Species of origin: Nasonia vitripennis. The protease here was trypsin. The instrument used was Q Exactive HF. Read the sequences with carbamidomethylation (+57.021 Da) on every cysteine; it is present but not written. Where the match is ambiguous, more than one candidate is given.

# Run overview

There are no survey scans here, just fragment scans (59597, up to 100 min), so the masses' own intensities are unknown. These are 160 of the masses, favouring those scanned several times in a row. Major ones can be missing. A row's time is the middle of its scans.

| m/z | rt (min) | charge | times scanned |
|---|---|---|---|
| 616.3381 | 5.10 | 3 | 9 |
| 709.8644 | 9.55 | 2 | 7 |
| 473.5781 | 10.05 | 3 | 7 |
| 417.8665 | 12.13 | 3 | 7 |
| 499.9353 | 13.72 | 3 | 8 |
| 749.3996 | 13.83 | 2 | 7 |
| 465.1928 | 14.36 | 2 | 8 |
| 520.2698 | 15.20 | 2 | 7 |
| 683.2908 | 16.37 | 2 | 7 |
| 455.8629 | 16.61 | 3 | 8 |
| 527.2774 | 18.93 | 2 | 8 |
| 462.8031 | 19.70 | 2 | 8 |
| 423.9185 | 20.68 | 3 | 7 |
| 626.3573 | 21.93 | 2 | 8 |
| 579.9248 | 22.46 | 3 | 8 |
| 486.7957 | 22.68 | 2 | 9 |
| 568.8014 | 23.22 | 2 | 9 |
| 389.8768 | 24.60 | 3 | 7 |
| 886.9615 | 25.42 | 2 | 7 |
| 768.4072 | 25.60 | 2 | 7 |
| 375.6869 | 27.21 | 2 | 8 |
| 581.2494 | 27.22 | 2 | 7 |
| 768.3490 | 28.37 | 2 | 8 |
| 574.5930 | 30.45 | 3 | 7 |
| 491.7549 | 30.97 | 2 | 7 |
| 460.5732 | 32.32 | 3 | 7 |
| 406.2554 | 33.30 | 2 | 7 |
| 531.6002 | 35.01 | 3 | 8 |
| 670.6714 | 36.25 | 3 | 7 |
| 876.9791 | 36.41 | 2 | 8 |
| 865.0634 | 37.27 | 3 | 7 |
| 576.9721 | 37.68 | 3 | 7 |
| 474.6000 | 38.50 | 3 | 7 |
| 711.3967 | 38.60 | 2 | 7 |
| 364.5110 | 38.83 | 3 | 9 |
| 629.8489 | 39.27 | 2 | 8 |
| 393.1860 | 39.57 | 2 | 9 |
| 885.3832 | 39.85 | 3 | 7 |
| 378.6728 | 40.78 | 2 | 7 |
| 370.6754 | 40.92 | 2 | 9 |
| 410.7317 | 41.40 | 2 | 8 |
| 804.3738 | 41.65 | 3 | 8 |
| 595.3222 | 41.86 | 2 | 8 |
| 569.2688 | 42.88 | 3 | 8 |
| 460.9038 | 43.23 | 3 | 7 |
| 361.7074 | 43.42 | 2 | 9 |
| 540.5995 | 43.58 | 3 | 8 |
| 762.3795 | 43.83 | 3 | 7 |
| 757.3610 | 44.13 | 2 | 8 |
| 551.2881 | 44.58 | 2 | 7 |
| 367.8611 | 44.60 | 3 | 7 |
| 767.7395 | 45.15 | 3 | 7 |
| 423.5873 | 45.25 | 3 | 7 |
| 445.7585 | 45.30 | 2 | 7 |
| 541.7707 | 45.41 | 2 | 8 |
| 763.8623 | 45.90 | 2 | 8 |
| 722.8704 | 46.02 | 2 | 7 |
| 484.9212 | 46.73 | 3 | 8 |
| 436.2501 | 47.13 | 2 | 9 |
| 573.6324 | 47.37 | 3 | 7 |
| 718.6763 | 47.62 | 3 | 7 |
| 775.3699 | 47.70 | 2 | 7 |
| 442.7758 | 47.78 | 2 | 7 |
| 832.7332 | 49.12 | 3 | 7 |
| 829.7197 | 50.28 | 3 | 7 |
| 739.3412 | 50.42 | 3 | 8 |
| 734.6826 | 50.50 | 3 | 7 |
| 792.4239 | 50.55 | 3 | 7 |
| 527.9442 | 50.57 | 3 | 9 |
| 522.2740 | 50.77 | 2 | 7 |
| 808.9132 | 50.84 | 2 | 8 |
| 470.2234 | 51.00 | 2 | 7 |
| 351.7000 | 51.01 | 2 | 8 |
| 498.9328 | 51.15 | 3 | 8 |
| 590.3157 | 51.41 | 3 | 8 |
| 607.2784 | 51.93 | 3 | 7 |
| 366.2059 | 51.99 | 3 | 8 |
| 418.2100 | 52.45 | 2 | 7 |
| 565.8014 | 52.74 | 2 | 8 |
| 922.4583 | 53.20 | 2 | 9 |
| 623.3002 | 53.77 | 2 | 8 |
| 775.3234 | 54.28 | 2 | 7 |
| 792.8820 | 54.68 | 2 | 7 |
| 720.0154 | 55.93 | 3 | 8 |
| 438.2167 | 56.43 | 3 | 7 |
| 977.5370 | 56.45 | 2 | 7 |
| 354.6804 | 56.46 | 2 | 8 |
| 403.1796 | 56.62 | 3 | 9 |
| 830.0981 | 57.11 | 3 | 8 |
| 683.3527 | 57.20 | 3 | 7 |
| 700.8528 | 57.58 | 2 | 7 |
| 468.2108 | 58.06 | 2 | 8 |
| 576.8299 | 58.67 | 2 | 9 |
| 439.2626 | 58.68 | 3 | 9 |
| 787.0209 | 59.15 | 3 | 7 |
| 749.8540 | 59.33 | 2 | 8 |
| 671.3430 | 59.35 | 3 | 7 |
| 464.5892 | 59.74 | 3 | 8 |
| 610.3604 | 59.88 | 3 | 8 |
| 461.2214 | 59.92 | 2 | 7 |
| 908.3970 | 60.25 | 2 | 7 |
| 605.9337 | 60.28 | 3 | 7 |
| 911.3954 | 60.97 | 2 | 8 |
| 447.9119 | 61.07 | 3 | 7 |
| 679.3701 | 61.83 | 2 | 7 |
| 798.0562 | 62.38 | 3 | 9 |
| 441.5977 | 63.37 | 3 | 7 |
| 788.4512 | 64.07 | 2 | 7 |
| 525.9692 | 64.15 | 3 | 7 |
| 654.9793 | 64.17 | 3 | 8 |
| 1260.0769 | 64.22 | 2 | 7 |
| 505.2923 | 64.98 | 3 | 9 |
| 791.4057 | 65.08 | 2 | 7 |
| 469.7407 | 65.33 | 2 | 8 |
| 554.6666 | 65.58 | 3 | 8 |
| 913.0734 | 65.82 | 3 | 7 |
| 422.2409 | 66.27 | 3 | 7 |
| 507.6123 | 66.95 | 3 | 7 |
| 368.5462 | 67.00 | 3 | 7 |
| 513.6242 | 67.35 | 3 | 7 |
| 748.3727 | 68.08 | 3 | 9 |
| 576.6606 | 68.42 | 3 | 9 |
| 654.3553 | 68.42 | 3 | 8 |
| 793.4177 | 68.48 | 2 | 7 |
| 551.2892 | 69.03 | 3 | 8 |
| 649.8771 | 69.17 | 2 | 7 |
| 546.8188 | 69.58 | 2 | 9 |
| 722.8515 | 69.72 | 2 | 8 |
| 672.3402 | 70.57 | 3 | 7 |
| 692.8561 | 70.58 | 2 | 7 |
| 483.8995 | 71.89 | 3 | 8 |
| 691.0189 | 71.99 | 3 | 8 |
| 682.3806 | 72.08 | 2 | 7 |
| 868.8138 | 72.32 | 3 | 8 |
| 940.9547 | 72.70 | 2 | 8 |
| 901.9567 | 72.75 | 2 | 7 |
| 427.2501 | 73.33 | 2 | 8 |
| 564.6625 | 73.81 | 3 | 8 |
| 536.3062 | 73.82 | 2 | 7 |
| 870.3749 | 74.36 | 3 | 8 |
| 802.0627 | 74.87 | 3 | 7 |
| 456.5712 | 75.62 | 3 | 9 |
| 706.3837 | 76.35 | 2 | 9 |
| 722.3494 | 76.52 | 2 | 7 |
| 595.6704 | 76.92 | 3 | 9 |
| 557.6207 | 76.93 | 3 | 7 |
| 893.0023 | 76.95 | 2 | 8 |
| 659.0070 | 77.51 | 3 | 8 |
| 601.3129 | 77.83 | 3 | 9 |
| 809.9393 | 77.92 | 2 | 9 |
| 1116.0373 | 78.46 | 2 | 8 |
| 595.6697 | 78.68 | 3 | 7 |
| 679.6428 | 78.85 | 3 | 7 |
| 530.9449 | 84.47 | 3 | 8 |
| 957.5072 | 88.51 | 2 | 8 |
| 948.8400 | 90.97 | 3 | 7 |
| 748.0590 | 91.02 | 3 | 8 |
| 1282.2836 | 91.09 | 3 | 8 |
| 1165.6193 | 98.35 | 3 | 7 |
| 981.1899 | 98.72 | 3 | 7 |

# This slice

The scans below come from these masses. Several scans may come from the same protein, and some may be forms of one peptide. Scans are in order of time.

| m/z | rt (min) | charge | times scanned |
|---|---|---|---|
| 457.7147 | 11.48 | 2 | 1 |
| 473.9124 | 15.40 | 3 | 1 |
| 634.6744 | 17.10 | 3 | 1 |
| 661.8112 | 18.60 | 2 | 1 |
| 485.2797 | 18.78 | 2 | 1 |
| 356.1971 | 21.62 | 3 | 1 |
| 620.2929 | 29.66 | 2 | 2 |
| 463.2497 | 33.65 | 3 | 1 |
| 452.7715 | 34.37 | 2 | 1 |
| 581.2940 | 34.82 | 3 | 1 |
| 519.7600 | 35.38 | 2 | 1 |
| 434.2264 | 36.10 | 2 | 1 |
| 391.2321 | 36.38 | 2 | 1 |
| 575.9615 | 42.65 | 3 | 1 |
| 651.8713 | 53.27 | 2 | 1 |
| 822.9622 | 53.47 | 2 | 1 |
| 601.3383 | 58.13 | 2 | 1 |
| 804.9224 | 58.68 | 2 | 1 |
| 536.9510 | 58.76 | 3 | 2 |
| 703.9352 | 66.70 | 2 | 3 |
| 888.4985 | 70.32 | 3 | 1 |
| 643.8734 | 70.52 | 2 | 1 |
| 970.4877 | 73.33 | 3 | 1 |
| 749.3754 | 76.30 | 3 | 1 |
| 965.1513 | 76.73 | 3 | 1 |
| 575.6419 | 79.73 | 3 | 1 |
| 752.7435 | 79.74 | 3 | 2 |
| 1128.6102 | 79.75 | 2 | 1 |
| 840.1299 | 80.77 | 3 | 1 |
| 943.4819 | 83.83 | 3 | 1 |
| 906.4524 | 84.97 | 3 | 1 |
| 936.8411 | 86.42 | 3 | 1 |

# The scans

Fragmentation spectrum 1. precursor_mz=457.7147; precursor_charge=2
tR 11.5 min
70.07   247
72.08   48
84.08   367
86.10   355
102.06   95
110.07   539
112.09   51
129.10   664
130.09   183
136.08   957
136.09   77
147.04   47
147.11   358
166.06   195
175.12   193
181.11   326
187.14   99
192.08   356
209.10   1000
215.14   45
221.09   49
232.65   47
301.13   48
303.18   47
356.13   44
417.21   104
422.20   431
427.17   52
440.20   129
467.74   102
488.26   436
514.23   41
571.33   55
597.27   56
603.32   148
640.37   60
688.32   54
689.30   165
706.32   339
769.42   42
Rank 1: AHW[Dioxidation]ANAGR - 0.90
Protein: Tripeptidyl-peptidase 2 (100122357, A0A7M7IQV3)
Peak labels:
y(1) +R	175.12
y(3) +AG	303.18
y(4) +N	417.21
y(5) +A	488.26
y(6) +W[Dioxidation]	706.32
y(7) 2+ +H	422.20
b(2) +AH	209.10
b(3) +W[Dioxidation]	427.17
y(6)-NH3	689.30
a(2)	181.11
Imm-H	110.07
Imm-R-NH3	112.09

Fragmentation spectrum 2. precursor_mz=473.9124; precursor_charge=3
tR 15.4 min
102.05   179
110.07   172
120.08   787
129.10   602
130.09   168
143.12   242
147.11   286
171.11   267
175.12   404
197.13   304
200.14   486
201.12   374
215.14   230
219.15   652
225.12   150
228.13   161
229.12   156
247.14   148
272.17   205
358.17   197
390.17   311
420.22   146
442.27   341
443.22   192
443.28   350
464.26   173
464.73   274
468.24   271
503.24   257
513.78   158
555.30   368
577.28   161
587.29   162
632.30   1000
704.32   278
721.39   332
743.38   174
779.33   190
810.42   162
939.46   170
Rank 1: FVM[Oxidation]HTM[Oxidation]QIKPR - 0.99
Protein: Tripeptidyl-peptidase 2 (100122357, A0A7M7IQV3)
Peak labels:
y(1) +R	175.12
y(2) +P	272.17
y(8) 2+	513.78
y(9) 2+ +M[Oxidation]	587.29
b(2) +FV	247.14
b(6)	779.33
b(6) 2+	390.17
y(9)-CH4SO 2+	555.30
a(2)	219.15
precursor-NH3 3+	468.24
Imm-H	110.07
Imm-F	120.08

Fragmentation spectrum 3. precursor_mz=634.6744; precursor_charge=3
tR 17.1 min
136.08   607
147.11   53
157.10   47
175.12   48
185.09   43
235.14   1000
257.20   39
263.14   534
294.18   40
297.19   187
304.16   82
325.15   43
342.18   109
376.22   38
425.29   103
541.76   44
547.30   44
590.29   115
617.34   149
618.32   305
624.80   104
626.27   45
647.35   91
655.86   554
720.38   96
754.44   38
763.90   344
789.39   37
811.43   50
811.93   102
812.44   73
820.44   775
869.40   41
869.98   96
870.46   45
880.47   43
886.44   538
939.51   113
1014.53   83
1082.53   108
Rank 1: YVLSEPAKKPASQQNNK - 0.99
Protein: Tripeptidyl-peptidase 2 (100122357, A0A7M7IQV3)
Peak labels:
y(1) +K	147.11
y(7)	789.39
y(8) +P	886.44
y(9) +K	1014.53
y(12) 2+ +PAK	655.86
y(13) 2+ +E	720.38
y(14) 2+ +S	763.90
y(15) 2+ +L	820.44
y(15) 3+	547.30
y(16) 2+ +V	869.98
b(2) +YV	263.14
y(12)-NH3 2+	647.35
y(15)-H2O 2+	811.43
y(15)-NH3 2+	811.93
a(2)	235.14
internal KK	257.20
internal PAK	297.19
internal PAKK	425.29
Imm-Y	136.08

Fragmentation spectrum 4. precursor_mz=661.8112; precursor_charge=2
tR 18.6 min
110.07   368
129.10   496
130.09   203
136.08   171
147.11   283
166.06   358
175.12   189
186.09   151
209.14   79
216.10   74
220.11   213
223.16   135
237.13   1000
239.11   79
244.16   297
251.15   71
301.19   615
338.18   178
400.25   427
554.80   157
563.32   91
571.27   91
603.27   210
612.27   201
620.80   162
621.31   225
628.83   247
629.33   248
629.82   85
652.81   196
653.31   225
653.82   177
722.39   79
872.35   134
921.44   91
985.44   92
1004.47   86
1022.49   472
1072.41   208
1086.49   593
Rank 1: VHTINM[Oxidation]SYGER - 0.99
Protein: Tripeptidyl-peptidase 2 (100122357, A0A7M7IQV3)
Peak labels:
y(1) +R	175.12
y(7)	872.35
y(8) +I	985.44
y(9) +T	1086.49
y(10) 2+ +H	612.27
b(2) +VH	237.13
b(3) +T	338.18
y(8)-CH4SO	921.44
y(10)-H2O 2+	603.27
a(2)	209.14
precursor-H2O 2+	652.81
Imm-H	110.07
Imm-Y	136.08
precursor-H2O 2+ isotope	653.31

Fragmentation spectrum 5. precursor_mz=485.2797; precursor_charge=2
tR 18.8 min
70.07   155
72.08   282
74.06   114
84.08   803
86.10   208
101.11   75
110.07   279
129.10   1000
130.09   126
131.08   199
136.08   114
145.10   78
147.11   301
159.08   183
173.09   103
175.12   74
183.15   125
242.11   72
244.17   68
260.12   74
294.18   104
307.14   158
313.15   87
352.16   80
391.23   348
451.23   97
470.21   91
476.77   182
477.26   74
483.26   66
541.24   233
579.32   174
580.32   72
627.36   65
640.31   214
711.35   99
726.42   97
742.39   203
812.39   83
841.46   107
Rank 1: KVDVHPFK - 0.99
Protein: Tripeptidyl-peptidase 2 (100122357, A0A7M7IQV3)
Peak labels:
y(1) +K	147.11
y(2) +F	294.18
y(3) +P	391.23
y(5) +VH	627.36
y(6) +D	742.39
y(7) +V	841.46
b(5)	579.32
y(1)-H2O	129.10
y(1)-NH3	130.09
a(1)	101.11
precursor-NH3 2+	476.77
internal DVH	352.16
internal VDVH	451.23
Imm-P	70.07
Imm-V	72.08
Imm-K-NH3	84.08
Imm-H	110.07

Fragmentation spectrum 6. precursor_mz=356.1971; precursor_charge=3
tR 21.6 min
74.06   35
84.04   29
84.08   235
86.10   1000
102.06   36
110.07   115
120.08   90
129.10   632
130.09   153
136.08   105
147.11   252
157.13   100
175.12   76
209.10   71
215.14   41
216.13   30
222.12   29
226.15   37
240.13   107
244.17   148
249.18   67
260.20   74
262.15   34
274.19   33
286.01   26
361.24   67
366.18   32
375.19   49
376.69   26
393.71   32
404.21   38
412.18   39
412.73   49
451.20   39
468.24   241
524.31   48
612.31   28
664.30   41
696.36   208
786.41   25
Rank 1: IEKGDYTLK - 0.99
Protein: Tripeptidyl-peptidase 2 (100122357, A0A7M7IQV3)
Peak labels:
y(1) +K	147.11
y(1) 2+	74.06
y(2) +L	260.20
y(3) +T	361.24
y(4) +Y	524.31
y(6) +GD	696.36
y(7) 2+ +K	412.73
y(1)-H2O	129.10
y(1)-NH3	130.09
y(7)-NH3 2+	404.21
y(8)-H2O 2+	468.24
a(2)	215.14
Imm-E-H2O	84.04
Imm-K-NH3	84.08
Imm-L/I	86.10
Imm-E	102.06
Imm-Y	136.08

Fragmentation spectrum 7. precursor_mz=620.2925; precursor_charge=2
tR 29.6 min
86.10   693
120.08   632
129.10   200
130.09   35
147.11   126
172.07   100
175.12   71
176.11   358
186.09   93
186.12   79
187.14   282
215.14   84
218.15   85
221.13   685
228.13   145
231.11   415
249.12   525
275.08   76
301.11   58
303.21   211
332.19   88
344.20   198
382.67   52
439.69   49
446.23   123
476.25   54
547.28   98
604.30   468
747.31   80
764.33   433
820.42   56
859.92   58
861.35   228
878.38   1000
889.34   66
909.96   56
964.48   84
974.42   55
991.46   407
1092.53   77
Rank 1: FTINCGTNNAK - 0.99
Protein: Tripeptidyl-peptidase 2 (100122357, A0A7M7IQV3)
Peak labels:
y(1) +K	147.11
y(2) +A	218.15
y(3) +N	332.19
y(4) +N	446.23
y(5) +T	547.28
y(6) +G	604.30
y(7) +C	764.33
y(7) 2+	382.67
y(8) +N	878.38
y(8) 2+	439.69
y(9) +I	991.46
b(2) +FT	249.12
b(4) +IN	476.25
y(1)-H2O	129.10
y(1)-NH3	130.09
y(7)-NH3	747.31
y(8)-NH3	861.35
b(2)-H2O	231.11
b(3)-H2O	344.20
a(2)	221.13
internal NA	186.09
internal TI-CO	187.14
internal TI	215.14
internal IN	228.13
internal NC	275.08
Imm-L/I	86.10
Imm-F	120.08

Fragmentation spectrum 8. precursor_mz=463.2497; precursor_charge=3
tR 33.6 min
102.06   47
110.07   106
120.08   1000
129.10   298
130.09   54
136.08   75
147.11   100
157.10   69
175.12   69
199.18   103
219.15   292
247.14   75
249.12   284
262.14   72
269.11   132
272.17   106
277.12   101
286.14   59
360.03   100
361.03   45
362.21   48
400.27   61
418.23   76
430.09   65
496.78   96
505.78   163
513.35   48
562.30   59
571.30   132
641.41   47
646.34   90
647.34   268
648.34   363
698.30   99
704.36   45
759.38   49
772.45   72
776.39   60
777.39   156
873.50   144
Against scan 2, this peptide measures about 31.99 Da lighter. The peaks in common include that scan's b(2), y(1) and y(2). Shifted by that mass, divided by the ion's charge: that scan's y(9) 2+ to 571.30.
Rank 1: FVMHTMQIKPR - 0.99
Protein: Tripeptidyl-peptidase 2 (100122357, A0A7M7IQV3)
Peak labels:
y(1) +R	175.12
y(2) +P	272.17
y(3) +K	400.27
y(4) +I	513.35
y(5) +Q	641.41
y(6) +M	772.45
y(7) +T	873.50
y(8) 2+ +H	505.78
y(9) 2+ +M	571.30
b(2) +FV	247.14
y(8)-H2O 2+	496.78
y(9)-H2O 2+	562.30
b(4)-H2O 2+	249.12
a(2)	219.15
internal MH	269.11
Imm-H	110.07
Imm-F	120.08

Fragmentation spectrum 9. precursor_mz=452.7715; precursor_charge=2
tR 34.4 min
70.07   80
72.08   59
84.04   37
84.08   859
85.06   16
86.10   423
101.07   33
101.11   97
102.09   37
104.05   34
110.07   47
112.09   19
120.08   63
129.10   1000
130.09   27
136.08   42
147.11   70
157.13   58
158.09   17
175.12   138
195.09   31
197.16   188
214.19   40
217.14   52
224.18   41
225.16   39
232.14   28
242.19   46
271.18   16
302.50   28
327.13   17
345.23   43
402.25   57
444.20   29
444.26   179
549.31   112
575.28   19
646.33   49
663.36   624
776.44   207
Rank 1: KINFNLR - 0.99
Protein: Tripeptidyl-peptidase 2 (100122357, A0A7M7IQV3)
Peak labels:
y(1) +R	175.12
y(3) +NL	402.25
y(4) +F	549.31
y(5) +N	663.36
y(6) +I	776.44
b(2) +KI	242.19
y(1)-NH3	158.09
y(2)-NH3	271.18
y(5)-NH3	646.33
b(2)-H2O	224.18
b(2)-NH3	225.16
a(1)	101.11
a(2)	214.19
precursor-NH3 2+	444.26
Imm-K-NH3	84.08
Imm-L/I	86.10
Imm-R-NH3	112.09
Imm-F	120.08

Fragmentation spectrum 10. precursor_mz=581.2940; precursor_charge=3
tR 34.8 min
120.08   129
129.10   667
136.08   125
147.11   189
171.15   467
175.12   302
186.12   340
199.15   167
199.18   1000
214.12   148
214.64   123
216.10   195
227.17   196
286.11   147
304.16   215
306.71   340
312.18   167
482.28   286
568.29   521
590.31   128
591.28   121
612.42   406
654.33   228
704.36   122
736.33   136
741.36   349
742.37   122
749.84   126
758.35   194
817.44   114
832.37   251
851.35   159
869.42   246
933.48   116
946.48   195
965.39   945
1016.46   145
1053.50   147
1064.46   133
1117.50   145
Rank 1: LINGNLTM[Oxidation]QSGDGIHR - 0.99
Protein: Tripeptidyl-peptidase 2 (100122357, A0A7M7IQV3)
Peak labels:
y(1) +R	175.12
y(2) +H	312.18
y(4) +GI	482.28
y(6) +GD	654.33
y(7) +S	741.36
y(8) +Q	869.42
y(9) +M[Oxidation]	1016.46
y(10) +T	1117.50
y(14) 2+	758.35
b(2) +LI	227.17
y(10)-CH4SO	1053.50
y(14)-NH3 2+	749.84
a(2)	199.18
internal NGN	286.11

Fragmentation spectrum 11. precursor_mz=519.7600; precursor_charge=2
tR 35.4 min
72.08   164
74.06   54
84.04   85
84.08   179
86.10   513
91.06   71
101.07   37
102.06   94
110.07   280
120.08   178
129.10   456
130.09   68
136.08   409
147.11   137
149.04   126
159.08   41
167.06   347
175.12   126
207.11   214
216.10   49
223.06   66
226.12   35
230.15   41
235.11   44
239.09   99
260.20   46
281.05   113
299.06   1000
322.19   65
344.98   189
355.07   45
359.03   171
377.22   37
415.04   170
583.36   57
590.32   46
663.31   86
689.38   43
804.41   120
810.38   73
Rank 1: AYDVTNIDK - 0.85
Protein: Tripeptidyl-peptidase 2 (100122357, A0A7M7IQV3)
Peak labels:
y(1) +K	147.11
y(6)	689.38
y(7) +D	804.41
b(2) +AY	235.11
y(1)-H2O	129.10
y(1)-NH3	130.09
a(2)	207.11
Imm-V	72.08
Imm-T	74.06
Imm-K-NH3	84.08
Imm-L/I	86.10
Imm-Y	136.08

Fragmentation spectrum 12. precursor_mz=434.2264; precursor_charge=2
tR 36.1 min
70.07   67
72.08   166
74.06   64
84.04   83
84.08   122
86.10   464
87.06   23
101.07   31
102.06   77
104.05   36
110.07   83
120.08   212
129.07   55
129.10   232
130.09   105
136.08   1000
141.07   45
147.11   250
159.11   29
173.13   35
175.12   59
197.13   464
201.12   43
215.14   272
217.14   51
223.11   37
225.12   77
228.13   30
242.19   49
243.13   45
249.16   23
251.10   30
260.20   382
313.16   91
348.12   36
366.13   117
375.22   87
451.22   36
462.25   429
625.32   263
Rank 1: ELYSDLK - 0.99
Protein: Tripeptidyl-peptidase 2 (100122357, A0A7M7IQV3)
Peak labels:
y(1) +K	147.11
y(2) +L	260.20
y(3) +D	375.22
y(4) +S	462.25
y(5) +Y	625.32
y(5) 2+	313.16
b(2) +EL	243.13
y(1)-H2O	129.10
y(1)-NH3	130.09
y(2)-H2O	242.19
b(2)-H2O	225.12
a(1)	102.06
a(2)	215.14
internal YS-CO	223.11
internal YS	251.10
internal YSD-H2O	348.12
internal YSD	366.13
Imm-E-H2O	84.04
Imm-K-NH3	84.08
Imm-L/I	86.10
Imm-Y	136.08

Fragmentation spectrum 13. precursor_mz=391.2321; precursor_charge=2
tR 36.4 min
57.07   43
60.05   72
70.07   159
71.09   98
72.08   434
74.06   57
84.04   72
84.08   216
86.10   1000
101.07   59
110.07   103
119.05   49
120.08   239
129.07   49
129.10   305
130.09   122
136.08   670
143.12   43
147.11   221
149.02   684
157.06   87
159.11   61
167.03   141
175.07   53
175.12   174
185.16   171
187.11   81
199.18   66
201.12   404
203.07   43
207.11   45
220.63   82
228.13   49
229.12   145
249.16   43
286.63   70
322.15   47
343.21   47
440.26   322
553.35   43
Rank 1: DIIPPAR - 0.98
Protein: Tripeptidyl-peptidase 2 (100122357, A0A7M7IQV3)
Peak labels:
y(1) +R	175.12
y(3) +PA	343.21
y(4) +P	440.26
y(4) 2+	220.63
y(5) +I	553.35
b(2) +DI	229.12
a(2)	201.12
Imm-P	70.07
Imm-L/I	86.10

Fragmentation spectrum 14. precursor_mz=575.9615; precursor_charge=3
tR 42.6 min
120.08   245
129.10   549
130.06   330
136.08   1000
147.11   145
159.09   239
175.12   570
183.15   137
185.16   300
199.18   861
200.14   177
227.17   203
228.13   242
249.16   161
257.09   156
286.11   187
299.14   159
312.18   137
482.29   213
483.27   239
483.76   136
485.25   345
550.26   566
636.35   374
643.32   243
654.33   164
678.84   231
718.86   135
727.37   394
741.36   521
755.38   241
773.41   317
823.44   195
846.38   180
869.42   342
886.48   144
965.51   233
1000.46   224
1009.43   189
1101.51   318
Compared with scan 10, this peptide measures about 16.00 Da lighter. Shared peaks include scan 10's b(2), y(1), y(2), y(6), y(7) and y(8). Shifted by that mass: scan 10's y(9) to 1000.46, y(10) to 1101.51.
Rank 1: LINGNLTMQSGDGIHR - 0.99
Protein: Tripeptidyl-peptidase 2 (100122357, A0A7M7IQV3)
Peak labels:
y(1) +R	175.12
y(2) +H	312.18
y(6)	654.33
y(7) +S	741.36
y(8) +Q	869.42
y(9) +M	1000.46
y(10) +T	1101.51
b(2) +LI	227.17
a(2)	199.18
internal NGN	286.11

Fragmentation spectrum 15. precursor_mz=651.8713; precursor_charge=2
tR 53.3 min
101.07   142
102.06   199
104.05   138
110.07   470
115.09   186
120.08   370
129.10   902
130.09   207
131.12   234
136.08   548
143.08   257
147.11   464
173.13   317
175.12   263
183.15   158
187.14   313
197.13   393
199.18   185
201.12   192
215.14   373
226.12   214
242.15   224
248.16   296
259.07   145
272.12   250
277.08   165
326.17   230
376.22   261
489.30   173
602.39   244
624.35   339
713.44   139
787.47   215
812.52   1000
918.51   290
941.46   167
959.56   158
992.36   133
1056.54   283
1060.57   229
Rank 1: LTEM[Oxidation]PILLTQK - 0.99
Protein: Tripeptidyl-peptidase 2 (100122357, A0A7M7IQV3)
Peak labels:
y(1) +K	147.11
y(3) +TQ	376.22
y(4) +L	489.30
y(5) +L	602.39
y(7) +PI	812.52
y(8) +M[Oxidation]	959.56
b(2) +LT	215.14
y(1)-H2O	129.10
y(1)-NH3	130.09
b(2)-H2O	197.13
b(3)-H2O	326.17
a(2)	187.14
Imm-Q	101.07
Imm-E	102.06
Imm-M	104.05

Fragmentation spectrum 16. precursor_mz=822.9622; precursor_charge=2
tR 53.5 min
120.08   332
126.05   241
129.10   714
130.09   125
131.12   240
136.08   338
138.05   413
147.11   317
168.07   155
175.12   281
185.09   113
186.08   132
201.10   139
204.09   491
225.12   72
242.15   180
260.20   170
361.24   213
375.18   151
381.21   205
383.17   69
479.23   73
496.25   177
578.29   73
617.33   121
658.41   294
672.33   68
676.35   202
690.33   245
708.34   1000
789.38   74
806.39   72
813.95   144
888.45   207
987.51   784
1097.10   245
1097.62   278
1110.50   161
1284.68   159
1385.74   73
Rank 1: SSLRSEEVVPSITLK - 0.90
Protein: Tripeptidyl-peptidase 2 (100122357, A0A7M7IQV3)
Peak labels:
y(1) +K	147.11
y(2) +L	260.20
y(3) +T	361.24
y(6) +PSI	658.41
b(7)	789.38
b(8) +V	888.45
b(9) +V	987.51
b(12) +PSI	1284.68
b(13) +T	1385.74
y(1)-H2O	129.10
y(1)-NH3	130.09
y(10)-NH3	1097.62
precursor-H2O 2+	813.95

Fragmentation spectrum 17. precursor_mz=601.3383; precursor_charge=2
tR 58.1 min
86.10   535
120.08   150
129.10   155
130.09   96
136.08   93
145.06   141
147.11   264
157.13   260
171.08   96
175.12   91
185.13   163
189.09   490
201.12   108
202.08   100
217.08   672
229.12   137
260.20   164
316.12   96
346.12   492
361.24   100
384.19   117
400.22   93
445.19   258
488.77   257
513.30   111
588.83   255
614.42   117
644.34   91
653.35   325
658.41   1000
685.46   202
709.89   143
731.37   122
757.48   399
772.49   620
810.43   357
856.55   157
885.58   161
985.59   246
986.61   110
Relative to scan 16, this peptide measures about 443.25 Da lighter. Shared peaks include scan 16's y(1), y(2), y(3) and y(6). Shifted by that mass: that scan's b(7) to 346.12 (b(3) here), b(8) to 445.19 (b(4) here).
Rank 1: SEEVVPSITLK - 0.99
Protein: Tripeptidyl-peptidase 2 (100122357, A0A7M7IQV3)
Peak labels:
y(1) +K	147.11
y(2) +L	260.20
y(3) +T	361.24
y(6) +PSI	658.41
y(7) +V	757.48
y(8) +V	856.55
y(9) +E	985.59
b(2) +SE	217.08
b(3) +E	346.12
b(4) +V	445.19
y(1)-H2O	129.10
y(1)-NH3	130.09
a(2)	189.09
internal SI	201.12
internal EV	229.12
Imm-L/I	86.10
Looks chimeric with: GSGNLSAIQIIK/2 at m/z 600.85, with b(2) 145.06, b(3) 202.08, b(4) 316.12, y(5) 614.42, y(6) 685.46, y(7) 772.49, y(8) 885.58

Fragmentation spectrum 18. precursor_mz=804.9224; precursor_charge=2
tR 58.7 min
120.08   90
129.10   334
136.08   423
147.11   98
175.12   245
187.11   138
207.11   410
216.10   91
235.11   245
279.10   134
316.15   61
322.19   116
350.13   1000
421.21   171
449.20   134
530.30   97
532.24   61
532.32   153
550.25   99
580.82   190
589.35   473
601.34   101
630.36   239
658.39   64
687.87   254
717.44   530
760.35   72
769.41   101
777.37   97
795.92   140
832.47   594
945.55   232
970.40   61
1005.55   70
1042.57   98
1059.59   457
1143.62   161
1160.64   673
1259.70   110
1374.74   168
Against scan 11, this peptide measures about 570.32 Da heavier. Recurring here: that scan's b(2). Shifted by that mass: that scan's y(1) to 717.44 (y(6) here), y(6) to 1259.70 (y(11) here), y(7) to 1374.74 (y(12) here).
Rank 1: AYDVTNIDKGPIFR - 0.99
Protein: Tripeptidyl-peptidase 2 (100122357, A0A7M7IQV3)
Peak labels:
y(1) +R	175.12
y(2) +F	322.19
y(4) +PI	532.32
y(5) +G	589.35
y(6) +K	717.44
y(7) +D	832.47
y(8) +I	945.55
y(9) +N	1059.59
y(9) 2+	530.30
y(10) +T	1160.64
y(10) 2+	580.82
y(11) +V	1259.70
y(11) 2+	630.36
y(12) +D	1374.74
y(12) 2+	687.87
y(13) 2+ +Y	769.41
b(2) +AY	235.11
b(3) +D	350.13
b(4) +V	449.20
b(5) +T	550.25
b(7) +NI	777.37
y(9)-NH3	1042.57
y(10)-NH3	1143.62
b(5)-H2O	532.24
b(7)-NH3	760.35
a(2)	207.11
a(4)	421.21
precursor-H2O 2+	795.92
internal TN	216.10
internal YD	279.10
internal DVT	316.15
Imm-F	120.08
Imm-Y	136.08

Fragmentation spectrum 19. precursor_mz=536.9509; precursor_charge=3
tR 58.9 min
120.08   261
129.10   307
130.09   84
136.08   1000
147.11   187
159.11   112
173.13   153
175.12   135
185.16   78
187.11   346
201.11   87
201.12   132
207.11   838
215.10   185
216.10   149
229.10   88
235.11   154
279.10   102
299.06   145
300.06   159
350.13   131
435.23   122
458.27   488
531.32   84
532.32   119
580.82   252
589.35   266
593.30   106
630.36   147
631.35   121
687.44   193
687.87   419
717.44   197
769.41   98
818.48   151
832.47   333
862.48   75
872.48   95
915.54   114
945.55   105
The same neutral mass as scan 18, at another charge and at about the same time. Recurring here: scan 18's y(5), y(6), y(7), y(8), y(10) 2+, y(11) 2+, y(12) 2+ and y(13) 2+.
Rank 1: AYDVTNIDKGPIFR - 0.99
Protein: Tripeptidyl-peptidase 2 (100122357, A0A7M7IQV3)
Peak labels:
y(1) +R	175.12
y(4) +PIF	532.32
y(5) +G	589.35
y(6) +K	717.44
y(7) +D	832.47
y(8) +I	945.55
y(10) 2+ +TN	580.82
y(11) 2+ +V	630.36
y(12) 2+ +D	687.87
y(13) 2+ +Y	769.41
b(2) +AY	235.11
b(3) +D	350.13
a(2)	207.11
internal VT-CO	173.13
internal DV-CO	187.11
internal VT	201.12
internal DV	215.10
internal TN	216.10
internal YD	279.10
Imm-F	120.08
Imm-Y	136.08

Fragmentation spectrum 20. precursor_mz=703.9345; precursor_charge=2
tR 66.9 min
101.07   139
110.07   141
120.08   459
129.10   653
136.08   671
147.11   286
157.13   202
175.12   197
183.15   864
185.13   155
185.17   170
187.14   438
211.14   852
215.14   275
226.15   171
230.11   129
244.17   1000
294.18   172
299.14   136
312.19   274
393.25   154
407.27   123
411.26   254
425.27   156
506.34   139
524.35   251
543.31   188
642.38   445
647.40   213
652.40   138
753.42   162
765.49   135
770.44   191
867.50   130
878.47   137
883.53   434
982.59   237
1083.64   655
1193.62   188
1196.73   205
Rank 1: IPITVIQPSTIPK - 0.99
Protein: Tripeptidyl-peptidase 2 (100122357, A0A7M7IQV3)
Peak labels:
y(1) +K	147.11
y(2) +P	244.17
y(6)	642.38
y(7) +Q	770.44
y(8) +I	883.53
y(9) +V	982.59
y(10) +T	1083.64
y(11) +I	1196.73
y(12) 2+ +P	647.40
b(2) +IP	211.14
b(4) +IT	425.27
b(5) +V	524.35
b(7) +IQ	765.49
y(1)-H2O	129.10
y(2)-H2O	226.15
y(7)-NH3	753.42
b(4)-H2O	407.27
b(5)-H2O	506.34
a(2)	183.15
internal IT-CO	187.14
internal IT	215.14
internal PIT-H2O	294.18
internal PIT	312.19
internal PITV	411.26
internal PITVIQ	652.40
Imm-Q	101.07

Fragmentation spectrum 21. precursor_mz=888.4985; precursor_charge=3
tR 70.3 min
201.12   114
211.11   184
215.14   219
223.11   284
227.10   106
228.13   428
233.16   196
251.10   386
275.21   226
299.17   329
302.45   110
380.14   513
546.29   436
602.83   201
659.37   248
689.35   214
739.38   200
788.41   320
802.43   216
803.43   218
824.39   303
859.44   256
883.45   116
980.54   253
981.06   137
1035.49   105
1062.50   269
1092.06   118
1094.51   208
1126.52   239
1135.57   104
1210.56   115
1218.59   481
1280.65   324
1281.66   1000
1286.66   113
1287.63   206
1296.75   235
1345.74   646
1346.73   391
Rank 1: KM[Oxidation]VAASVPPGHILPLYIAPLTNESK with an M+1 precursor - 0.65
Protein: Tripeptidyl-peptidase 2 (100122357, A0A7M7IQV3), if the peptide is right
Peak labels:
y(7)	788.41
y(12)	1345.74
y(18) 2+	980.54
b(11) 2+	546.29
b(12) 2+ +I	602.83
b(13) 2+ +L	659.37

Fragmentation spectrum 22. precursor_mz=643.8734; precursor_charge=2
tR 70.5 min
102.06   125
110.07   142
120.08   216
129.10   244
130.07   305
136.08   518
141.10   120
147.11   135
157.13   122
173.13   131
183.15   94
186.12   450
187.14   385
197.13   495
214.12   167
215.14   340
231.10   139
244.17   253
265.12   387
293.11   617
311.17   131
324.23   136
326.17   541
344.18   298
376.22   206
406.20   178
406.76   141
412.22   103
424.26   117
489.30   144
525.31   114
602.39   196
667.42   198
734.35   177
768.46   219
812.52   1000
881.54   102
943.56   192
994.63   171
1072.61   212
Relative to scan 15, the neutral mass is about 16.00 Da lighter. Recurring here: that scan's b(2), y(1), y(3), y(4), y(5) and y(7). Shifted by that mass: that scan's y(8) to 943.56.
Rank 1: LTEMPILLTQK - 0.99
Protein: Tripeptidyl-peptidase 2 (100122357, A0A7M7IQV3)
Peak labels:
y(1) +K	147.11
y(3) +TQ	376.22
y(4) +L	489.30
y(5) +L	602.39
y(7) +PI	812.52
y(7) 2+	406.76
y(8) +M	943.56
y(9) +E	1072.61
b(2) +LT	215.14
b(3) +E	344.18
y(1)-H2O	129.10
b(2)-H2O	197.13
b(3)-H2O	326.17
a(2)	187.14
internal TE	231.10
internal PIL	324.23
Imm-E	102.06

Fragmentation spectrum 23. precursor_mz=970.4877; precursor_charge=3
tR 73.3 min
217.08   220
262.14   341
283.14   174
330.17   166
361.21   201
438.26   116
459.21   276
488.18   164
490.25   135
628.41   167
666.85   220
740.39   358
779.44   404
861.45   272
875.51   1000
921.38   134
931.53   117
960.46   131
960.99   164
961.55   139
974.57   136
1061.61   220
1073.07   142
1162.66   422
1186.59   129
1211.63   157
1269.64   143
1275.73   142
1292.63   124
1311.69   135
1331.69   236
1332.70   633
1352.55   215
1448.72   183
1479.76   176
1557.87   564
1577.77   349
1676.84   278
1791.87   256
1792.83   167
Rank 1: GPM[Oxidation]ADGGYGVTVCAPGGAITSVPNFTLRK - 0.90
Protein: Tripeptidyl-peptidase 2 (100122357, A0A7M7IQV3)
Peak labels:
y(7)	875.51
y(7) 2+	438.26
y(8) +V	974.57
y(9) +S	1061.61
y(10) +T	1162.66
y(11) +I	1275.73
y(15)	1557.87
y(15) 2+	779.44
y(21) 2+	1073.07
y(24) 2+ +GGY	1211.63
b(5)	488.18
b(10)	921.38
b(14)	1352.55
internal APGG	283.14
Looks chimeric with: SELEFPGVRFEGVEVDK/2 at m/z 968.98, with b(2) 217.08, y(2) 262.14, b(3) 330.17, y(3) 361.21, b(4) 459.21, y(4) 490.25, y(12) 1331.69

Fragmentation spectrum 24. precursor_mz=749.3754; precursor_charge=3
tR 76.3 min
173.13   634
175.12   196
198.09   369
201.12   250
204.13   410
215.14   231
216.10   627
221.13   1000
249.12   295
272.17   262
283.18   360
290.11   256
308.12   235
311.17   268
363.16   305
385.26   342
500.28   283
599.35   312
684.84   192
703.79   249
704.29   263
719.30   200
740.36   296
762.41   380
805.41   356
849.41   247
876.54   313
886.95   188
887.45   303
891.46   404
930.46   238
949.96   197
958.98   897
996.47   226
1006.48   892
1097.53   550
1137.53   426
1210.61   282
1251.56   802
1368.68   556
Rank 1: GASLGSYLQGTITFCKDEIGK with an M+1 precursor - 0.99
Protein: Tripeptidyl-peptidase 2 (100122357, A0A7M7IQV3)
Peak labels:
y(2) +GK	204.13
y(7)	849.41
y(8) +F	996.47
y(9) +T	1097.53
y(10) +I	1210.61
y(12) +GT	1368.68
y(12) 2+	684.84
y(14) 2+ +LQ	805.41
y(15) 2+ +Y	886.95
y(16) 2+ +S	930.46
y(17) 2+ +G	958.98
b(3) +GAS	216.10
y(13)-NH3 2+	740.36
y(17)-H2O 2+	949.96
b(3)-H2O	198.09
b(4)-H2O	311.17
internal GSY-H2O	290.11
internal GSY	308.12
y(15) 2+ isotope	887.45

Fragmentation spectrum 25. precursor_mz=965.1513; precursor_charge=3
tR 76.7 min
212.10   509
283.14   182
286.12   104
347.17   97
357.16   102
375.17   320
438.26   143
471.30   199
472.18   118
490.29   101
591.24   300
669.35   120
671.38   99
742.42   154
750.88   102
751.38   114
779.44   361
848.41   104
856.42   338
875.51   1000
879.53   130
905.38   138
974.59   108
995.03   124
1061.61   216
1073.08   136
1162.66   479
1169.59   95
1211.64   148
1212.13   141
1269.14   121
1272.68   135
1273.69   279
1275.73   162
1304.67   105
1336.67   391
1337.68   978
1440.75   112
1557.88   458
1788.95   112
Relative to scan 23, this peptide measures about 16.01 Da lighter. Recurring here: that scan's y(8), y(9), y(10), y(11), y(15), y(15) 2+, y(21) 2+ and y(24) 2+. Moved by the same mass: scan 23's b(10) to 905.38.
Rank 1: GPMADGGYGVTVCAPGGAITSVPNFTLRK - 0.90
Protein: Tripeptidyl-peptidase 2 (100122357, A0A7M7IQV3)
Peak labels:
y(7)	875.51
y(7) 2+	438.26
y(8) +V	974.59
y(9) +S	1061.61
y(10) +T	1162.66
y(11) +I	1275.73
y(15)	1557.88
y(15) 2+	779.44
y(17) +CA	1788.95
y(19) 2+ +TV	995.03
y(21) 2+ +GV	1073.08
y(24) 2+ +GGY	1211.64
y(25) 2+ +D	1269.14
y(26) 2+ +A	1304.67
b(3) +GPM	286.12
b(4) +A	357.16
b(5) +D	472.18
b(10)	905.38
internal PN	212.10
internal APGG	283.14

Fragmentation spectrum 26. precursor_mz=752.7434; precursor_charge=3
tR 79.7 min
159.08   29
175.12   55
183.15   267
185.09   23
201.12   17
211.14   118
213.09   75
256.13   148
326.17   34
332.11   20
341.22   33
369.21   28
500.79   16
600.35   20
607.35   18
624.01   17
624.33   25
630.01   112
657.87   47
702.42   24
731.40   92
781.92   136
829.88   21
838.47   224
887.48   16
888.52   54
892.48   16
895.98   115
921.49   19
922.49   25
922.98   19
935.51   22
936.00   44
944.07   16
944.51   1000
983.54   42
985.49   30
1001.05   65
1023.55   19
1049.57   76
Rank 1: SAPLPDLTFTNVPFRPNTIR - 0.99
Protein: Tripeptidyl-peptidase 2 (100122357, A0A7M7IQV3)
Peak labels:
y(1) +R	175.12
y(5)	600.35
y(8) 2+ +PFR	500.79
y(10) 2+ +NV	607.35
y(11) 2+ +T	657.87
y(12) 2+ +F	731.40
y(13) 2+ +T	781.92
y(14) 2+ +L	838.47
y(15) 2+ +D	895.98
y(16) 2+ +P	944.51
y(17) 2+ +L	1001.05
y(18) 2+ +P	1049.57
b(2) +SA	159.08
b(3) +P	256.13
b(4) +L	369.21
y(8)-NH3	983.54
y(16)-H2O 2+	935.51
y(16)-NH3 2+	936.00
a(4)	341.22
internal PL-CO	183.15
internal PD-CO	185.09
internal PL	211.14
internal PD	213.09
internal LPD	326.17

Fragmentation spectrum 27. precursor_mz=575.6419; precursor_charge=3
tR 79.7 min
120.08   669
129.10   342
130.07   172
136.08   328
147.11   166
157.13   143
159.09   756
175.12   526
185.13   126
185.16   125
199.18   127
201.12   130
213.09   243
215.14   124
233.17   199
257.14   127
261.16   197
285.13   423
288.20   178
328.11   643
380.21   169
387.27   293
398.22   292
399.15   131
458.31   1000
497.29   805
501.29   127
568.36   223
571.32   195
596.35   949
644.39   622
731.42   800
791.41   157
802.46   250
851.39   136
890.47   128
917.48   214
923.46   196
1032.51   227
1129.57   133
Rank 1: HFIVVPDDASWAVLR - 0.99
Protein: Tripeptidyl-peptidase 2 (100122357, A0A7M7IQV3)
Peak labels:
y(1) +R	175.12
y(2) +L	288.20
y(3) +V	387.27
y(4) +A	458.31
y(5) +W	644.39
y(6) +S	731.42
y(7) +A	802.46
y(8) +D	917.48
y(9) +D	1032.51
y(10) +P	1129.57
b(2) +HF	285.13
b(3) +I	398.22
b(4) +V	497.29
b(5) +V	596.35
b(8) +PDD	923.46
b(3)-H2O	380.21
a(2)	257.14
a(5)	568.36
internal PD	213.09
internal FI-CO	233.17
internal FI	261.16
internal PDD	328.11
internal PDDA	399.15
Imm-F	120.08
Imm-W	159.09

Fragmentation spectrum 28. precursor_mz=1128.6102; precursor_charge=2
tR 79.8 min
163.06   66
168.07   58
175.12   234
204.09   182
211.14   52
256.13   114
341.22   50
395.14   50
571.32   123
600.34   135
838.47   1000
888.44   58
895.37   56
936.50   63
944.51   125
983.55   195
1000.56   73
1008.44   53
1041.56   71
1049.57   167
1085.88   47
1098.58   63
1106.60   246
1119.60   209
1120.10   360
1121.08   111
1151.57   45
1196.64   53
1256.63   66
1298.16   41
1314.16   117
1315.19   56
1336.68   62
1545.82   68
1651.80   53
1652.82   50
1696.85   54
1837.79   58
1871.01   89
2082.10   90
The same neutral mass as scan 26, at another charge and at about the same time. The peaks in common include that scan's b(3), y(1), y(5), y(14) 2+, y(16) 2+ and y(18) 2+.
Rank 1: SAPLPDLTFTNVPFRPNTIR - 0.90
Protein: Tripeptidyl-peptidase 2 (100122357, A0A7M7IQV3)
Peak labels:
y(1) +R	175.12
y(5)	600.34
y(8) +PFR	1000.56
y(14) 2+	838.47
y(16) 2+ +PD	944.51
y(18) 2+ +PL	1049.57
b(3) +SAP	256.13
b(12)	1256.63
b(19)	2082.10
b(19) 2+	1041.56
y(8)-NH3	983.55
y(10)-NH3	1196.64
y(13)-NH3	1545.82
y(16)-NH3	1871.01
b(13)-NH3	1336.68
precursor-H2O 2+	1119.60
precursor-NH3 2+	1120.10
internal PL	211.14

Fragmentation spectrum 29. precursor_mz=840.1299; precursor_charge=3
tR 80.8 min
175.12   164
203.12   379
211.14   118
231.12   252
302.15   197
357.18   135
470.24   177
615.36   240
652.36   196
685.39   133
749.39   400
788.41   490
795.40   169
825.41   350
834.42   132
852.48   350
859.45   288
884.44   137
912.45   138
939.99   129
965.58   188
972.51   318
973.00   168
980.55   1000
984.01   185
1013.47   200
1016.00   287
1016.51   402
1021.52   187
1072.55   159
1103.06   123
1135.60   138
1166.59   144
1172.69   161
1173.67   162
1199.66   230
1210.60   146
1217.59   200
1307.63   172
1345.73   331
Rank 1: MVAASVPPGHILPLYIAPLTNESK - 0.90
Protein: Tripeptidyl-peptidase 2 (100122357, A0A7M7IQV3)
Peak labels:
y(7)	788.41
y(8) +A	859.45
y(10) +YI	1135.60
y(12) +PL	1345.73
y(18) 2+	980.55
b(2) +MV	231.12
b(3) +A	302.15
a(2)	203.12
internal PPGHIL	615.36

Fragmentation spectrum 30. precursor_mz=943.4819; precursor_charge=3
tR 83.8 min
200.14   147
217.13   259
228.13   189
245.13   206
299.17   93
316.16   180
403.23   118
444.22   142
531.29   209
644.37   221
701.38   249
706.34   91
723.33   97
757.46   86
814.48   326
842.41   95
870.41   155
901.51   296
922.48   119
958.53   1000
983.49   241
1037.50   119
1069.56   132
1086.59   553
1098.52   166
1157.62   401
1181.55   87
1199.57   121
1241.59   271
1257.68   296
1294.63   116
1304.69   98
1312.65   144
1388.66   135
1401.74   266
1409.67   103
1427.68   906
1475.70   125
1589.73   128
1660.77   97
Rank 1: ALENSAHFIDTLDPFAQGSGLLQVER - 0.99
Protein: Tripeptidyl-peptidase 2 (100122357, A0A7M7IQV3)
Peak labels:
y(3) +VER	403.23
y(4) +Q	531.29
y(5) +L	644.37
y(6) +L	757.46
y(7) +G	814.48
y(8) +S	901.51
y(9) +G	958.53
y(10) +Q	1086.59
y(11) +A	1157.62
y(12) +F	1304.69
y(13) +P	1401.74
y(13) 2+	701.38
b(7)	723.33
b(8) +F	870.41
b(9) +I	983.49
b(10) +D	1098.52
b(11) +T	1199.57
b(12) +L	1312.65
b(13) +D	1427.68
y(10)-NH3	1069.56
b(11)-H2O	1181.55
b(12)-H2O	1294.63
b(13)-H2O	1409.67
internal PF-CO	217.13
internal PF	245.13
internal PFA	316.16
internal PFAQ	444.22
Looks chimeric with: NLANSFGFDWAYNLQK/2 at m/z 944.45, with b(2) 228.13, b(3) 299.17, y(7) 922.48, y(8) 1037.50, y(10) 1241.59, y(11) 1388.66, y(12) 1475.70, y(13) 1589.73, y(14) 1660.77

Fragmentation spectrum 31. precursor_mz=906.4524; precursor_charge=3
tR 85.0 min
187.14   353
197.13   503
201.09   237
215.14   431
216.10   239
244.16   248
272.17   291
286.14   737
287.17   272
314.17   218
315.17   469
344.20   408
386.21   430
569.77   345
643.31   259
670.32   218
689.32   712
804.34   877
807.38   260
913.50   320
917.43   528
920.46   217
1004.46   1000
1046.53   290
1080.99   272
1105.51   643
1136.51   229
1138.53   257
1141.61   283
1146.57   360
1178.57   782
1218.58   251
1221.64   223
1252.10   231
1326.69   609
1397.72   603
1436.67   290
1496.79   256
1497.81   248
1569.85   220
Rank 1: ITFPDCLAIHIAM[Oxidation]LTSLDSTDNPR - 0.90
Protein: Tripeptidyl-peptidase 2 (100122357, A0A7M7IQV3)
Peak labels:
y(2) +PR	272.17
y(3) +N	386.21
y(6) +STD	689.32
y(7) +D	804.34
y(8) +L	917.43
y(9) +S	1004.46
y(10) +T	1105.51
y(11) +L	1218.58
y(13) +AM[Oxidation]	1436.67
y(21) 2+	1178.57
y(22) 2+ +F	1252.10
b(2) +IT	215.14
y(21)-CH4SO 2+	1146.57
b(2)-H2O	197.13
b(3)-H2O	344.20
a(2)	187.14
internal PDCLAI	670.32

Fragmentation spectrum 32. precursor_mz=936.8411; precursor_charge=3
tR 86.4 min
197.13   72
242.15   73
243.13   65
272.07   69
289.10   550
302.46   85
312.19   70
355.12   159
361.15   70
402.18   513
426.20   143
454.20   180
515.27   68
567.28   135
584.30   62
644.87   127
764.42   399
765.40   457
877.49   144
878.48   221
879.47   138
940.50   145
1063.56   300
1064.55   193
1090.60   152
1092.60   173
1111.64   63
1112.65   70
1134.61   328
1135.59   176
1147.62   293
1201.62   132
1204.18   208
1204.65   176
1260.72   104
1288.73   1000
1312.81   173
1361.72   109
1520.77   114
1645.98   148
Rank 1: CQLLNGTSMASPHVTGAVAVLISGLIAK - 0.60
Protein: Tripeptidyl-peptidase 2 (100122357, A0A7M7IQV3), if the peptide is right
Peak labels:
y(14)	1312.81
y(17) +PHV	1645.98
y(23) 2+	1090.60
y(24) 2+ +N	1147.62
y(25) 2+ +L	1204.18
y(26) 2+ +L	1260.72
b(2) +CQ	289.10
b(3) +L	402.18
b(4) +L	515.27
b(2)-NH3	272.07
internal AVA	242.15

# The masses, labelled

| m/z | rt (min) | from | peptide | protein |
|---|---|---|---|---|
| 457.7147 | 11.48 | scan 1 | AHW[Dioxidation]ANAGR | Tripeptidyl-peptidase 2 (A0A7M7IQV3) |
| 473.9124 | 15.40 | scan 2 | FVM[Oxidation]HTM[Oxidation]QIKPR | Tripeptidyl-peptidase 2 (A0A7M7IQV3) |
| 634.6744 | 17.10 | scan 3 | YVLSEPAKKPASQQNNK | Tripeptidyl-peptidase 2 (A0A7M7IQV3) |
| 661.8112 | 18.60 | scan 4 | VHTINM[Oxidation]SYGER | Tripeptidyl-peptidase 2 (A0A7M7IQV3) |
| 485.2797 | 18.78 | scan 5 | KVDVHPFK | Tripeptidyl-peptidase 2 (A0A7M7IQV3) |
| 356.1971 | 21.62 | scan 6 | IEKGDYTLK | Tripeptidyl-peptidase 2 (A0A7M7IQV3) |
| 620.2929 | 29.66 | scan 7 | FTINCGTNNAK | Tripeptidyl-peptidase 2 (A0A7M7IQV3) |
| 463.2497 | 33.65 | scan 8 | FVMHTMQIKPR | Tripeptidyl-peptidase 2 (A0A7M7IQV3) |
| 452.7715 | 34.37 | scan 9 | KINFNLR | Tripeptidyl-peptidase 2 (A0A7M7IQV3) |
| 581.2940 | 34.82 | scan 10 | LINGNLTM[Oxidation]QSGDGIHR | Tripeptidyl-peptidase 2 (A0A7M7IQV3) |
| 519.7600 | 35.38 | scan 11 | AYDVTNIDK | Tripeptidyl-peptidase 2 (A0A7M7IQV3) |
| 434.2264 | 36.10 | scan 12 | ELYSDLK | Tripeptidyl-peptidase 2 (A0A7M7IQV3) |
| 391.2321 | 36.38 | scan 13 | DIIPPAR | Tripeptidyl-peptidase 2 (A0A7M7IQV3) |
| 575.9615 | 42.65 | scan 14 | LINGNLTMQSGDGIHR | Tripeptidyl-peptidase 2 (A0A7M7IQV3) |
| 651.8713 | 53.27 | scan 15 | LTEM[Oxidation]PILLTQK | Tripeptidyl-peptidase 2 (A0A7M7IQV3) |
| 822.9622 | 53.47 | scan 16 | SSLRSEEVVPSITLK | Tripeptidyl-peptidase 2 (A0A7M7IQV3) |
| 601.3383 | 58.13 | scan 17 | SEEVVPSITLK | Tripeptidyl-peptidase 2 (A0A7M7IQV3) |
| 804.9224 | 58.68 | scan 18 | AYDVTNIDKGPIFR | Tripeptidyl-peptidase 2 (A0A7M7IQV3) |
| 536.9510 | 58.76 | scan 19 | AYDVTNIDKGPIFR | Tripeptidyl-peptidase 2 (A0A7M7IQV3) |
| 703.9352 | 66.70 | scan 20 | IPITVIQPSTIPK | Tripeptidyl-peptidase 2 (A0A7M7IQV3) |
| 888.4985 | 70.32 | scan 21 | KM[Oxidation]VAASVPPGHILPLYIAPLTNESK with an M+1 precursor (uncertain) | Tripeptidyl-peptidase 2 (A0A7M7IQV3), if the peptide is right |
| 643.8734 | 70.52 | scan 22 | LTEMPILLTQK | Tripeptidyl-peptidase 2 (A0A7M7IQV3) |
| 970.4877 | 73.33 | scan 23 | GPM[Oxidation]ADGGYGVTVCAPGGAITSVPNFTLRK | Tripeptidyl-peptidase 2 (A0A7M7IQV3) |
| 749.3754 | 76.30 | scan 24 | GASLGSYLQGTITFCKDEIGK with an M+1 precursor | Tripeptidyl-peptidase 2 (A0A7M7IQV3) |
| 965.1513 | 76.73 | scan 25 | GPMADGGYGVTVCAPGGAITSVPNFTLRK | Tripeptidyl-peptidase 2 (A0A7M7IQV3) |
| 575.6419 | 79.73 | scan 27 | HFIVVPDDASWAVLR | Tripeptidyl-peptidase 2 (A0A7M7IQV3) |
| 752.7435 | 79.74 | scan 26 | SAPLPDLTFTNVPFRPNTIR | Tripeptidyl-peptidase 2 (A0A7M7IQV3) |
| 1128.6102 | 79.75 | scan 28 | SAPLPDLTFTNVPFRPNTIR | Tripeptidyl-peptidase 2 (A0A7M7IQV3) |
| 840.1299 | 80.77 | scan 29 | MVAASVPPGHILPLYIAPLTNESK | Tripeptidyl-peptidase 2 (A0A7M7IQV3) |
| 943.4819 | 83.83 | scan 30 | ALENSAHFIDTLDPFAQGSGLLQVER | Tripeptidyl-peptidase 2 (A0A7M7IQV3) |
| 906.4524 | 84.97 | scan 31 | ITFPDCLAIHIAM[Oxidation]LTSLDSTDNPR | Tripeptidyl-peptidase 2 (A0A7M7IQV3) |
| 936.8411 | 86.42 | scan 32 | CQLLNGTSMASPHVTGAVAVLISGLIAK (uncertain) | Tripeptidyl-peptidase 2 (A0A7M7IQV3), if the peptide is right |

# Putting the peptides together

- Scans 1, 2, 3, 4, 5, 6, 7, 8, 9, 10, 11, 12, 13, 14, 15, 16, 17, 18, 19, 20, 22, 23, 24, 25, 26, 27, 28, 29, 30 and 31: 24 peptides of Tripeptidyl-peptidase 2 (100122357, A0A7M7IQV3). These scans cover residues 325-343, 417-445, 485-510, 528-538, 572-578, 623-669, 671-685, 697-707, 766-781, 786-800, 820-826, 891-899, 913-923, 946-969, 973-1018 and 1060-1090 of its 1272 residues. Scans 21 and 32 may belong here too.